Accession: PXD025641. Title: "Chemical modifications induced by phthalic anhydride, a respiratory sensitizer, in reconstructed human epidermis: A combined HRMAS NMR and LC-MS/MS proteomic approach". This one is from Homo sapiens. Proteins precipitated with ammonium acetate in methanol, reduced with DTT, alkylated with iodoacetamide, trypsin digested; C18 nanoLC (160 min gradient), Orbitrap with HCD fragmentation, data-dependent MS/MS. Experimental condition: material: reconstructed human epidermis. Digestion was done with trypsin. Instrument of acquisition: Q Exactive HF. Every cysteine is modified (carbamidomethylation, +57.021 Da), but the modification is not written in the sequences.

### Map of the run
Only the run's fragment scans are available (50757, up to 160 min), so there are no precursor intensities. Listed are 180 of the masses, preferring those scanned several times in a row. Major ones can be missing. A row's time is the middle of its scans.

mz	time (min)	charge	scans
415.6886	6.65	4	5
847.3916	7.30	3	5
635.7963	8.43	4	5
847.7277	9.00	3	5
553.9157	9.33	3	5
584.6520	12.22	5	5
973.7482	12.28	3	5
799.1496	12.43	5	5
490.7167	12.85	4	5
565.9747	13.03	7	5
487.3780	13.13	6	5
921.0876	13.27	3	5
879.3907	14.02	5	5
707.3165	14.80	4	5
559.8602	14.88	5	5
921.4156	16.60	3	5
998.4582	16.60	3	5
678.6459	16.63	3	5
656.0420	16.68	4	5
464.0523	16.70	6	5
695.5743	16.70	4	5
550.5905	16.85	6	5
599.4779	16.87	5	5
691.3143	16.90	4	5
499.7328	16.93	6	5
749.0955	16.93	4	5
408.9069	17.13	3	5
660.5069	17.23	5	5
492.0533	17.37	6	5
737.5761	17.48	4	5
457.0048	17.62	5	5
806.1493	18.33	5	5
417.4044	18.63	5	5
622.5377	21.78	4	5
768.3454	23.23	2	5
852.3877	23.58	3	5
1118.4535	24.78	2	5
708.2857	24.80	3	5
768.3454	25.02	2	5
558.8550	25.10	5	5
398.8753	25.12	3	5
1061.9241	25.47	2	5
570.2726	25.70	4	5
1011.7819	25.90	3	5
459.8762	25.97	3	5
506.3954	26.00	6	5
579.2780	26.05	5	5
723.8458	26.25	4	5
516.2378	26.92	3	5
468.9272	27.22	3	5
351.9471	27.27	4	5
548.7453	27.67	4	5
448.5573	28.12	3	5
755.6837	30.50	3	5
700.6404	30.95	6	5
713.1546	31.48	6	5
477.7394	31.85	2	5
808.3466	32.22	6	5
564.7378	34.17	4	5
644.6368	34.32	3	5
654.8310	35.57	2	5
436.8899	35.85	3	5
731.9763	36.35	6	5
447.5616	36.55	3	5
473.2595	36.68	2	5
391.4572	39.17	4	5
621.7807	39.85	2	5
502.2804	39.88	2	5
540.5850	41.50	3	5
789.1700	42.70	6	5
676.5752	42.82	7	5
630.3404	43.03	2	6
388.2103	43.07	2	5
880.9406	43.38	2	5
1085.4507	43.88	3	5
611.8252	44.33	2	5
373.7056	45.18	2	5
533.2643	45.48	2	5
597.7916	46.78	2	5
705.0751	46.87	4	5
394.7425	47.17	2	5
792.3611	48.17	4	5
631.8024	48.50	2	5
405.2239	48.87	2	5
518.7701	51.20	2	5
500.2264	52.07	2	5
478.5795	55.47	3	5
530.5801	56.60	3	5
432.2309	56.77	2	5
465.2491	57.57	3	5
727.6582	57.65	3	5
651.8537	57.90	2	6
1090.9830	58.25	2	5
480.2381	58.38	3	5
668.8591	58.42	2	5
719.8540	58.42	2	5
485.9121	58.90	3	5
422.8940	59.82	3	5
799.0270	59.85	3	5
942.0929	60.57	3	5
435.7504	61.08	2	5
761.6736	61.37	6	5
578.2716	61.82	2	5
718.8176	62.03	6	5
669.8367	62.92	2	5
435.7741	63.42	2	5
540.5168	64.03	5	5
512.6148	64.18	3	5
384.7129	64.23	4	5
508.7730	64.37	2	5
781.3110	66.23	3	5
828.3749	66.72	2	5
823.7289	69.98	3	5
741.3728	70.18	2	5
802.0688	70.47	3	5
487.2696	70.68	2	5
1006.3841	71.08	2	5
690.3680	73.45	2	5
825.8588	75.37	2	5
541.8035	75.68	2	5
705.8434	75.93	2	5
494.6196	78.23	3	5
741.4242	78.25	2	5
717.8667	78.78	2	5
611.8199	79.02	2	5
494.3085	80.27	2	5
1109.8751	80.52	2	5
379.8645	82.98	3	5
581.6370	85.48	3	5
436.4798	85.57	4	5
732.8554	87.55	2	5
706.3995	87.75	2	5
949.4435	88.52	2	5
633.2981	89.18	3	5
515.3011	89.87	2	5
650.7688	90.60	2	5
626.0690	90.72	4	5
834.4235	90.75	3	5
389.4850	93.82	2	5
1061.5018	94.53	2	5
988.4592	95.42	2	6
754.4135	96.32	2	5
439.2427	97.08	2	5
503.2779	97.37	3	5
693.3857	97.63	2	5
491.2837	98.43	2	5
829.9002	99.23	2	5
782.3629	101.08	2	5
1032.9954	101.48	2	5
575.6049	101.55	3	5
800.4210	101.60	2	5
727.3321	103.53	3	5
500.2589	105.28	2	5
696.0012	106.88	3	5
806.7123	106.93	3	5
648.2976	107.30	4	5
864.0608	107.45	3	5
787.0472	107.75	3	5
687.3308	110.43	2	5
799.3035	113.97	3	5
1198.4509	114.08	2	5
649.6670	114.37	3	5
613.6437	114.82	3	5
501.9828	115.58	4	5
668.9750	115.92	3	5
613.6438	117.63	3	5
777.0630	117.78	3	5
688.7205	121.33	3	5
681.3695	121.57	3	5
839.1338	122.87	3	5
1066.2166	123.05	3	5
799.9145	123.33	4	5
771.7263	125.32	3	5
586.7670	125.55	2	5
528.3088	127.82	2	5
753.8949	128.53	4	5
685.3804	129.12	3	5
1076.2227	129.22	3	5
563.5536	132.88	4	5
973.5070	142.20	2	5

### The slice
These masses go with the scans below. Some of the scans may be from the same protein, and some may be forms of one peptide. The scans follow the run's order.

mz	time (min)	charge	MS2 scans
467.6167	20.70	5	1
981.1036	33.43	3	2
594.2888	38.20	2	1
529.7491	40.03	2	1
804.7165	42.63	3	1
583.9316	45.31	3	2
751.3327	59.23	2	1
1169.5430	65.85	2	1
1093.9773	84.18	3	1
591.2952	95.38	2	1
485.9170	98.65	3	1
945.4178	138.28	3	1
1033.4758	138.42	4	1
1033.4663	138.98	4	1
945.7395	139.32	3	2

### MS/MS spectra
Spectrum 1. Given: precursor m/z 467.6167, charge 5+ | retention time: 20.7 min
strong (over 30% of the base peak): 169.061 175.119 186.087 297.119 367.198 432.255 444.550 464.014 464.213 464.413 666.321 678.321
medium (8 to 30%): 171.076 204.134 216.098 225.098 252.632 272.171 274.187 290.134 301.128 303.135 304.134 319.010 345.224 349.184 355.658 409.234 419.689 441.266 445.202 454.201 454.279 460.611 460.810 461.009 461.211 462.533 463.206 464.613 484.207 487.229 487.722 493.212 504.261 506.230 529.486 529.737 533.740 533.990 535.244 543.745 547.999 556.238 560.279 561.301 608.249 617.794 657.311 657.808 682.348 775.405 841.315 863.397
Call: QGQSSHYSQPDKQGQSSHYGK, very strong, 99%
Marked peaks:
* 169.061 = b2-NH3
* 186.087 = b2
* 204.134 = y2
* 216.098 = internal-QS
* 225.098 = internal-SH
* 252.632 = y4++
* 297.119 = b3-NH3
* 301.128 = internal-HY
* 304.134 = b6-H2O++
* 349.184 = y3-H2O
* 367.198 = y3
* 444.550 = y12+++
* 464.014 = precursor-H2O^5
* 464.213 = precursor-NH3^5
* 464.413 = precursor-NH3^5 isotope
* 464.613 = precursor-NH3^5 2nd isotope
* 487.722 = y9-NH3++
* 493.212 = b9-H2O++
* 504.261 = y4
* 560.279 = y10++
* 608.249 = b11++
* 617.794 = y11++
* 657.311 = y12-H2O++
* 657.808 = y12-NH3++
* 666.321 = y12++
* 678.321 = y6
* 863.397 = y8

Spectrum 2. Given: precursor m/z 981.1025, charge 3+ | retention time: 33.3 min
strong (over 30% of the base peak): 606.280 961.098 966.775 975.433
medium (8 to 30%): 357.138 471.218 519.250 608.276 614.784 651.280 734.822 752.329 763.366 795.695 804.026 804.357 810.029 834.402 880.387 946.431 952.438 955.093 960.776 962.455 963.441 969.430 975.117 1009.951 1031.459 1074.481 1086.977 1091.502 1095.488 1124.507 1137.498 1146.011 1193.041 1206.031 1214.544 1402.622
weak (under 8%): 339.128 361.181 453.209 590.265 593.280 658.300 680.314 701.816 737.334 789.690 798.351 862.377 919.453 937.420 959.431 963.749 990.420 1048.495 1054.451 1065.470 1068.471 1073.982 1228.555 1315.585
Call: AAFGQGSGPIMLDEVQCTGTEASLADCK[+27.9949], weak, 40%; alternatively CMQVGGNANATAFFRQHGCTANDANTK, very weak, 20%
Marked peaks (best match):
* 658.300 = b8-H2O
* 975.117 = precursor-H2O+++
* 975.433 = precursor-NH3+++
* 1124.507 = y20-H2O++
* 1228.555 = b13-NH3

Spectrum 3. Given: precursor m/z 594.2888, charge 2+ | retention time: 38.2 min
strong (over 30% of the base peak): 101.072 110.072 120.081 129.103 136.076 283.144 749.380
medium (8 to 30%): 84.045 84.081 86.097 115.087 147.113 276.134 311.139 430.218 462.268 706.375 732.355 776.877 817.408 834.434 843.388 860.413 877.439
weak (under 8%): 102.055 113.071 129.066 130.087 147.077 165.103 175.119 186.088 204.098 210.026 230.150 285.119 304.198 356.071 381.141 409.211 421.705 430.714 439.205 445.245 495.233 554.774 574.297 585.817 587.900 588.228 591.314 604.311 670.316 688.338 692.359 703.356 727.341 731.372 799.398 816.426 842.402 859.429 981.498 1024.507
Call: YFQGTEGTR[+0.9840]K, strong, 90%
Marked peaks:
* 84.045 = E-H2O immonium
* 84.081 = K-NH3 immonium
* 101.072 = Q immonium
* 102.055 = E immonium
* 120.081 = F immonium
* 129.103 = y1-H2O
* 130.087 = y1-NH3
* 136.076 = Y immonium
* 147.113 = y1
* 186.088 = internal-QG
* 276.134 = internal-FQ
* 283.144 = a2
* 304.198 = y2
* 311.139 = b2
* 430.218 = y8-H2O++
* 430.714 = y8-NH3++
* 445.245 = y4-NH3
* 462.268 = y4
* 591.314 = y5
* 692.359 = y6
* 731.372 = y7-H2O
* 732.355 = y7-NH3
* 749.380 = y7
* 859.429 = y8-H2O
* 860.413 = y8-NH3
* 877.439 = y8
* 1024.507 = y9

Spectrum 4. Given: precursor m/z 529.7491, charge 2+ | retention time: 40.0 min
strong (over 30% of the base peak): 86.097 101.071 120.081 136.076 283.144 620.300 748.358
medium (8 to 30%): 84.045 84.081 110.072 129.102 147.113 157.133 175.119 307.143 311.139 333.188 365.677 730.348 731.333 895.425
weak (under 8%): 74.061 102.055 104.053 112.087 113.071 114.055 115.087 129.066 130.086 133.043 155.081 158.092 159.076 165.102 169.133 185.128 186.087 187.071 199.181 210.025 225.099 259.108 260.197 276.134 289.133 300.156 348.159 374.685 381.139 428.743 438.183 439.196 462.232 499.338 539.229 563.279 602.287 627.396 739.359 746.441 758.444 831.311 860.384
Relative to scan 3, this peptide measures about 129.08 Da lighter. The peaks in common include scan 3's b2. Moved by the same mass: that scan's y2 to 175.119 (y1 here), y4 to 333.188 (y3 here), y5 to 462.232 (y4 here), y6 to 563.279 (y5 here), y7 to 620.300 (y6 here).
Call: YFQGTEGTR, very strong, 99%
Marked peaks:
* 74.061 = T immonium
* 84.045 = E-H2O immonium
* 101.071 = Q immonium
* 102.055 = E immonium
* 112.087 = R-NH3 immonium
* 120.081 = F immonium
* 136.076 = Y immonium
* 158.092 = y1-NH3
* 159.076 = internal-GT
* 175.119 = y1
* 186.087 = internal-QG
* 187.071 = internal-EG
* 276.134 = internal-FQ
* 283.144 = a2
* 311.139 = b2
* 333.188 = y3
* 365.677 = y7-H2O++
* 374.685 = y7++
* 439.196 = b3
* 462.232 = y4
* 563.279 = y5
* 602.287 = y6-H2O
* 620.300 = y6
* 730.348 = y7-H2O
* 731.333 = y7-NH3
* 748.358 = y7
* 895.425 = y8

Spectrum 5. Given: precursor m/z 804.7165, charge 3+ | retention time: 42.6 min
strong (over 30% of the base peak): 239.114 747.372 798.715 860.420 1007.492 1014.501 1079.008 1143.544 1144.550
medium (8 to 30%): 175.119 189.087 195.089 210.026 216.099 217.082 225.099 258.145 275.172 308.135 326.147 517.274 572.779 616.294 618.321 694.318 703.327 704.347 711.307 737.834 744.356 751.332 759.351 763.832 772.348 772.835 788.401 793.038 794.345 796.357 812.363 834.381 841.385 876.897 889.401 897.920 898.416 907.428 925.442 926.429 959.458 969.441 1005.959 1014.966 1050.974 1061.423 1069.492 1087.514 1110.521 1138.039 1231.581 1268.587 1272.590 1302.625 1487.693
Call: HTQQSETLGQASHFNQTNQQK, very strong, 99%
Marked peaks:
* 189.087 = internal-SE-CO
* 216.099 = internal-QS
* 217.082 = internal-SE
* 225.099 = internal-SH
* 239.114 = b2
* 258.145 = y2-NH3
* 275.172 = y2
* 517.274 = y4
* 572.779 = y9++
* 616.294 = y10++
* 618.321 = y5
* 694.318 = b13-H2O++
* 703.327 = b13++
* 711.307 = b6
* 744.356 = y13++
* 794.345 = b7-H2O
* 798.715 = precursor-H2O+++
* 812.363 = b7
* 860.420 = y7
* 889.401 = b16-NH3++
* 897.920 = b16++
* 898.416 = b16++ isotope
* 907.428 = b8-H2O
* 925.442 = b8
* 959.458 = y17++
* 1007.492 = y8
* 1014.966 = y18-NH3++
* 1069.492 = b19++
* 1079.008 = y19-NH3++
* 1087.514 = y19++
* 1110.521 = b10
* 1138.039 = y20++
* 1144.550 = y9
* 1231.581 = y10
* 1268.587 = b12
* 1302.625 = y11
* 1487.693 = y13

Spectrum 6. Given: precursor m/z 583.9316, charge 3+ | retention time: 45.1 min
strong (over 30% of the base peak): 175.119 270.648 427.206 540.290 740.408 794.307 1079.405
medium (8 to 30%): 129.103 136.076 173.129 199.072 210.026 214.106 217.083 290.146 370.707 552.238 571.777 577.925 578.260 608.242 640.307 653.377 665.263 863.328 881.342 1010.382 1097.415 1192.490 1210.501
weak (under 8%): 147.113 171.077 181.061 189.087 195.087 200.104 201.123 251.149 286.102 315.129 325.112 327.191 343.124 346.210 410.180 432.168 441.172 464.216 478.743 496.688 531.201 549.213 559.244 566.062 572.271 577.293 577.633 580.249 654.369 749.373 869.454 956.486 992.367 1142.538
Call: unknown

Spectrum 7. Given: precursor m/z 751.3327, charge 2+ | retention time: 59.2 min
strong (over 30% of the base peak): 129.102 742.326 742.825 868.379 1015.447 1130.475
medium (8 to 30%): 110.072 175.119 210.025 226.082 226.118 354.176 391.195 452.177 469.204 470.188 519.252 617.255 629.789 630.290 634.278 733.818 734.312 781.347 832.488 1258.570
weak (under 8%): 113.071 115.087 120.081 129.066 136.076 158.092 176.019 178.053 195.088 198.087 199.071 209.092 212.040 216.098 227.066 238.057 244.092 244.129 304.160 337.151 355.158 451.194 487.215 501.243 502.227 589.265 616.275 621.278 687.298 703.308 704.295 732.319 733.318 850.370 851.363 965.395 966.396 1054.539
Call: QDKDFSFDQSER, very strong, 99%
Marked peaks:
* 120.081 = F immonium
* 158.092 = y1-NH3
* 175.119 = y1
* 216.098 = a2
* 226.082 = b2-H2O
* 227.066 = b2-NH3
* 244.092 = b2
* 244.129 = internal-DK
* 304.160 = y2
* 354.176 = b3-H2O
* 355.158 = b3-NH3
* 391.195 = y3
* 469.204 = b4-H2O
* 470.188 = b4-NH3
* 487.215 = b4
* 501.243 = y4-H2O
* 502.227 = y4-NH3
* 519.252 = y4
* 616.275 = b5-H2O
* 617.255 = b5-NH3
* 621.278 = y10-NH3++
* 629.789 = y10++
* 630.290 = y10++ isotope
* 634.278 = b5
* 687.298 = y11++
* 703.308 = b6-H2O
* 704.295 = b6-NH3
* 742.326 = precursor-H2O++
* 742.825 = precursor-NH3++
* 781.347 = y6
* 850.370 = b7-H2O
* 851.363 = b7-NH3
* 868.379 = b7
* 965.395 = b8-H2O
* 1015.447 = y8
* 1130.475 = y9
* 1258.570 = y10

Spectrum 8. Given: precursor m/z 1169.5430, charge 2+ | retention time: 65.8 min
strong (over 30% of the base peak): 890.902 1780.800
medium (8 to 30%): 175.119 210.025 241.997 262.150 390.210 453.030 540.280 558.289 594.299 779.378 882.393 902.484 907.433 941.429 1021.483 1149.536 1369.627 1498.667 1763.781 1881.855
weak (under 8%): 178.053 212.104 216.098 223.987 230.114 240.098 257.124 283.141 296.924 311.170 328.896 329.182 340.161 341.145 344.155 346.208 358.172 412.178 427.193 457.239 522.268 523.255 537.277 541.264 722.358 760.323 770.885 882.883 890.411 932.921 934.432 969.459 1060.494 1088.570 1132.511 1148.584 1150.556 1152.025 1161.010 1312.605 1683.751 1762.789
Call: LSQQTPGQEGYQNQGQGFQSR, very strong, 99%
Marked peaks:
* 175.119 = y1
* 212.104 = internal-QT-H2O
* 216.098 = internal-SQ
* 230.114 = internal-QT
* 257.124 = internal-QQ
* 262.150 = y2
* 283.141 = internal-PGQ
* 311.170 = b3-H2O
* 329.182 = b3
* 340.161 = internal-QQT-H2O
* 344.155 = internal-SQQ
* 358.172 = internal-QQT
* 390.210 = y3
* 457.239 = b4
* 537.277 = y4
* 540.280 = b5-H2O
* 541.264 = b5-NH3
* 558.289 = b5
* 594.299 = y5
* 722.358 = y6
* 779.378 = y7
* 882.393 = y16-NH3++
* 890.411 = y8-NH3
* 890.902 = y16++
* 907.433 = y8
* 932.921 = y17-NH3++
* 941.429 = y17++
* 969.459 = b9
* 1021.483 = y9
* 1132.511 = y10-NH3
* 1149.536 = y10
* 1312.605 = y11
* 1369.627 = y12
* 1498.667 = y13
* 1683.751 = y15
* 1762.789 = y16-H2O
* 1763.781 = y16-NH3
* 1780.800 = y16
* 1881.855 = y17

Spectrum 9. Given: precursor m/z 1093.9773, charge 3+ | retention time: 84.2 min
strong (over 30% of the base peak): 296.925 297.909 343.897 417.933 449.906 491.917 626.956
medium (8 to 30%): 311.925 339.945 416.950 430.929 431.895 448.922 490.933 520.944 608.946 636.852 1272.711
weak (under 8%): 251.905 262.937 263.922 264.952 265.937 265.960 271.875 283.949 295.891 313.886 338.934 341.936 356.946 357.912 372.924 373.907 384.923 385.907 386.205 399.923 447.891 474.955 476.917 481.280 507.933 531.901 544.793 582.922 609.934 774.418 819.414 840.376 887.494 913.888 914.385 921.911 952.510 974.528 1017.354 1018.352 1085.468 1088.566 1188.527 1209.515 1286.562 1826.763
Call: none found

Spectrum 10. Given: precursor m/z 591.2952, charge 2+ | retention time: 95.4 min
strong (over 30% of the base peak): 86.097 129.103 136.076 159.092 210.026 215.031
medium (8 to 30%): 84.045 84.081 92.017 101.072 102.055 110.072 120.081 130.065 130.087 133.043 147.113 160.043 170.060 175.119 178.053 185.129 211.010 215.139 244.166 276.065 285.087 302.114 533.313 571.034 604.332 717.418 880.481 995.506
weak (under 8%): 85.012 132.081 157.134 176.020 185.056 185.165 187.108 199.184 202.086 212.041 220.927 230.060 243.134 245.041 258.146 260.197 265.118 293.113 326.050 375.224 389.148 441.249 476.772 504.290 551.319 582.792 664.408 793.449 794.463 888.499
Call: WDYLTQVEK, strong, 95%
Marked peaks:
* 84.045 = E-H2O immonium
* 84.081 = K-NH3 immonium
* 86.097 = L/I immonium
* 101.072 = Q immonium
* 102.055 = E immonium
* 129.103 = y1-H2O
* 130.087 = y1-NH3
* 136.076 = Y immonium
* 147.113 = y1
* 159.092 = W immonium
* 258.146 = y2-H2O
* 302.114 = b2
* 375.224 = y3
* 604.332 = y5
* 717.418 = y6
* 880.481 = y7
* 995.506 = y8

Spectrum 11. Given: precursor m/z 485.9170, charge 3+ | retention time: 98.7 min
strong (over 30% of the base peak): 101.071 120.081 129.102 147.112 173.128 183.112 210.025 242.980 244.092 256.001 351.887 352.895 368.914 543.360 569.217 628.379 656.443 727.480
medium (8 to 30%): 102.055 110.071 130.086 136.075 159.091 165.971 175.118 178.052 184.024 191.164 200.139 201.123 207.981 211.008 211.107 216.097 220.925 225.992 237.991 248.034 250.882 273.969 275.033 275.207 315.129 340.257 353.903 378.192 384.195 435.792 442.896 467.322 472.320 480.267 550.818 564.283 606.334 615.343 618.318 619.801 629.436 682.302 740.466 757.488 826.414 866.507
Call: SLQAMVAHELSNR, very strong, 99%
Marked peaks:
* 101.071 = Q immonium
* 102.055 = E immonium
* 110.071 = H immonium
* 173.128 = a2
* 175.118 = y1
* 183.112 = b2-H2O
* 201.123 = b2
* 378.192 = y6++
* 564.283 = y10++
* 618.318 = y5
* 619.801 = y11-NH3++
* 826.414 = y7

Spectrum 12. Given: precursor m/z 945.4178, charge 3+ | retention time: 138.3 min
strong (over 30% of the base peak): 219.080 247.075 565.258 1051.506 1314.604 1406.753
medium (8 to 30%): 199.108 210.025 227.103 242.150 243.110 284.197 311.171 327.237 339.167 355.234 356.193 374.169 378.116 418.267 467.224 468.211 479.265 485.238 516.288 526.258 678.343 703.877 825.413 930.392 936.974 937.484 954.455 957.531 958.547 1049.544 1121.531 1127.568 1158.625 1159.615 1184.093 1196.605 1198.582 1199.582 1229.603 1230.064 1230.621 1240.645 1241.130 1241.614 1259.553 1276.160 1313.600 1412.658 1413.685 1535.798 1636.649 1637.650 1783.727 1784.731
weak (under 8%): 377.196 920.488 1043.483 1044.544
Call: DMMSEIDRDGNGTVDFPEFLGMMAR, strong, 90%
Marked peaks:
* 219.080 = a2
* 247.075 = b2
* 374.169 = internal-FPE
* 377.196 = y3
* 378.116 = b3
* 526.258 = y9++
* 565.258 = y5
* 678.343 = y6
* 825.413 = y7
* 954.455 = y8
* 1051.506 = y9
* 1198.582 = y10
* 1199.582 = y10 isotope
* 1313.600 = y11
* 1314.604 = y11 isotope
* 1636.649 = b15
* 1637.650 = b15 isotope
* 1783.727 = b16
* 1784.731 = b16 isotope

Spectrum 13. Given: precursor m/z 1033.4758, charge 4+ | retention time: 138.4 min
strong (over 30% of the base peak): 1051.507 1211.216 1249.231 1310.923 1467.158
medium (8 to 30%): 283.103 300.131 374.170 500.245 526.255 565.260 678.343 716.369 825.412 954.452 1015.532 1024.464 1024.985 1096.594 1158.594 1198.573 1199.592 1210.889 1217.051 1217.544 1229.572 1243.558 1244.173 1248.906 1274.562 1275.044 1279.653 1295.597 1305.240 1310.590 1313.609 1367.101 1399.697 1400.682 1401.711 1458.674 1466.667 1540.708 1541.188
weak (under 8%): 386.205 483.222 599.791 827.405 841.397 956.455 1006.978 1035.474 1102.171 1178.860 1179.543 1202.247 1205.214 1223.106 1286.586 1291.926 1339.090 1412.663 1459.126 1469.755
Call: SLGQNPTEAELRDMMSEIDRDGNGTVDFPEFLGMMAR picked at isotope +1, very weak, 35%
Marked peaks:
* 300.131 = internal-GQN
* 374.170 = internal-FPE
* 386.205 = b4
* 483.222 = b5-NH3
* 500.245 = b5
* 526.255 = y9++
* 565.260 = y5
* 599.791 = y10++
* 678.343 = y6
* 825.412 = y7
* 827.405 = b8
* 954.452 = y8
* 1006.978 = y18++
* 1051.507 = y9
* 1198.573 = y10
* 1210.889 = y32+++
* 1211.216 = y32+++ isotope
* 1248.906 = y33+++
* 1249.231 = y33+++ isotope
* 1279.653 = b12-NH3
* 1295.597 = b35+++
* 1310.590 = y35+++
* 1310.923 = y35+++ isotope
* 1313.609 = y11
* 1412.663 = y12
* 1466.667 = b27++
* 1467.158 = b27++ isotope

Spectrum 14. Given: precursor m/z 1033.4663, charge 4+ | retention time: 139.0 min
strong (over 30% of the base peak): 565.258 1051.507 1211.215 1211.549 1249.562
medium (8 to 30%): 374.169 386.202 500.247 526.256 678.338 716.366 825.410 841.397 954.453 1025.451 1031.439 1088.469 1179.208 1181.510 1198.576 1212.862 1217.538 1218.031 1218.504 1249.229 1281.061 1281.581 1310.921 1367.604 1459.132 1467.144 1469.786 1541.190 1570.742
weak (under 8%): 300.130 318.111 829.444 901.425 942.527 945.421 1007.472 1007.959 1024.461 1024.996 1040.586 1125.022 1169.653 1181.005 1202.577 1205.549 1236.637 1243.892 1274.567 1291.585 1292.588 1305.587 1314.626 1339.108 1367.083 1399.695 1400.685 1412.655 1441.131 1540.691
Against scan 12, this peptide measures about 1296.60 Da heavier. Shared peaks include scan 12's y5, y6, y7, y8, y9, y9++ and y10.
Call: SLGQNPTEAELRDMMSEIDRDGN[+0.9840]GTVDFPEFLGMMAR, moderate, 75%
Marked peaks:
* 300.130 = internal-GQN
* 374.169 = internal-FPE
* 386.202 = b4
* 500.247 = b5
* 526.256 = y9++
* 565.258 = y5
* 678.338 = y6
* 825.410 = y7
* 945.421 = b17++
* 954.453 = y8
* 1007.472 = y18++
* 1051.507 = y9
* 1198.576 = y10
* 1211.215 = y32+++
* 1211.549 = y32+++ isotope
* 1249.229 = y33+++
* 1249.562 = y33+++ isotope
* 1281.061 = b23++
* 1310.921 = y35+++
* 1412.655 = y12
* 1467.144 = b27++
* 1540.691 = b28++
* 1541.190 = b28++ isotope
* 1570.742 = y14

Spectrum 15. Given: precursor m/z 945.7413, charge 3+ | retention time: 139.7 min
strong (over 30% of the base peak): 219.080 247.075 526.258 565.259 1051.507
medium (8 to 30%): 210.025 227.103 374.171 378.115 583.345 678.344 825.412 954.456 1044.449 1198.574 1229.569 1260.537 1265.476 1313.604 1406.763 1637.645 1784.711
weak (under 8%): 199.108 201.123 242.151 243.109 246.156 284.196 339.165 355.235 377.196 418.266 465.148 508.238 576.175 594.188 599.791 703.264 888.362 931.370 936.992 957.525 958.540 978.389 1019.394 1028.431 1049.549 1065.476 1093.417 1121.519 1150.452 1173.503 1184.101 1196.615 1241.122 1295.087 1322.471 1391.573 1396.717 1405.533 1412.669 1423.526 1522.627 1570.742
Relative to scan 12, this peptide measures about 0.97 Da heavier. The peaks in common include that scan's y5, y6, y7, y8, y9, y9++, y10 and y11. Shifted by that mass: that scan's b15 to 1637.645, b16 to 1784.711.
Call: DMMSEIDRDGN[+0.9840]GTVDFPEFLGMMAR, very strong, 99%
Marked peaks:
* 199.108 = internal-PE-CO
* 201.123 = internal-TV
* 219.080 = a2
* 227.103 = internal-PE
* 246.156 = y2
* 247.075 = b2
* 374.171 = internal-FPE
* 377.196 = y3
* 378.115 = b3
* 465.148 = b4
* 508.238 = y4
* 526.258 = y9++
* 565.259 = y5
* 576.175 = b5-H2O
* 594.188 = b5
* 599.791 = y10++
* 678.344 = y6
* 825.412 = y7
* 954.456 = y8
* 1051.507 = y9
* 1121.519 = y20++
* 1150.452 = b10
* 1198.574 = y10
* 1265.476 = b11
* 1295.087 = y23++
* 1313.604 = y11
* 1405.533 = b13-H2O
* 1412.669 = y12
* 1522.627 = b14
* 1570.742 = y14
* 1637.645 = b15
* 1784.711 = b16

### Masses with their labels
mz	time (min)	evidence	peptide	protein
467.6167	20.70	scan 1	QGQSSHYSQPDKQGQSSHYGK	RPTN
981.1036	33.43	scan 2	AAFGQGSGPIMLDEVQCTGTEASLADCK[+27.9949] (only a guess)	LGALS3BP, if the peptide is right
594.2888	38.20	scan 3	YFQGTEGTR[+0.9840]K	RPTN
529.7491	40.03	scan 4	YFQGTEGTR	RPTN
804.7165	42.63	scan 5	HTQQSETLGQASHFNQTNQQK	RPTN
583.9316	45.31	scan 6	unlabelled	-
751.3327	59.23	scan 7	QDKDFSFDQSER	RPTN
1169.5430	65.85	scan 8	LSQQTPGQEGYQNQGQGFQSR	RPTN
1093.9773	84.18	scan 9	unlabelled	-
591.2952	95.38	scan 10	WDYLTQVEK	CACYBP
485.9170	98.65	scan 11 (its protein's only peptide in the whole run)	SLQAMVAHELSNR	CPTP (rests on one peptide)
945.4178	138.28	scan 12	DMMSEIDRDGNGTVDFPEFLGMMAR	CALML3
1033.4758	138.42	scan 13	SLGQNPTEAELRDMMSEIDRDGNGTVDFPEFLGMMAR picked at isotope +1 (only a guess)	CALML3, if the peptide is right
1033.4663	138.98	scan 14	SLGQNPTEAELRDMMSEIDRDGN[+0.9840]GTVDFPEFLGMMAR (uncertain)	CALML3, if the peptide is right
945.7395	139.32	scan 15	DMMSEIDRDGN[+0.9840]GTVDFPEFLGMMAR	CALML3

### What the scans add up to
- Scans 1, 3, 4, 5, 7 and 8: 6 peptides of Repetin (RPTN, Q6XPR3). These scans cover residues 188-199, 246-266, 469-489, 597-606 and 619-639 of its 784 residues.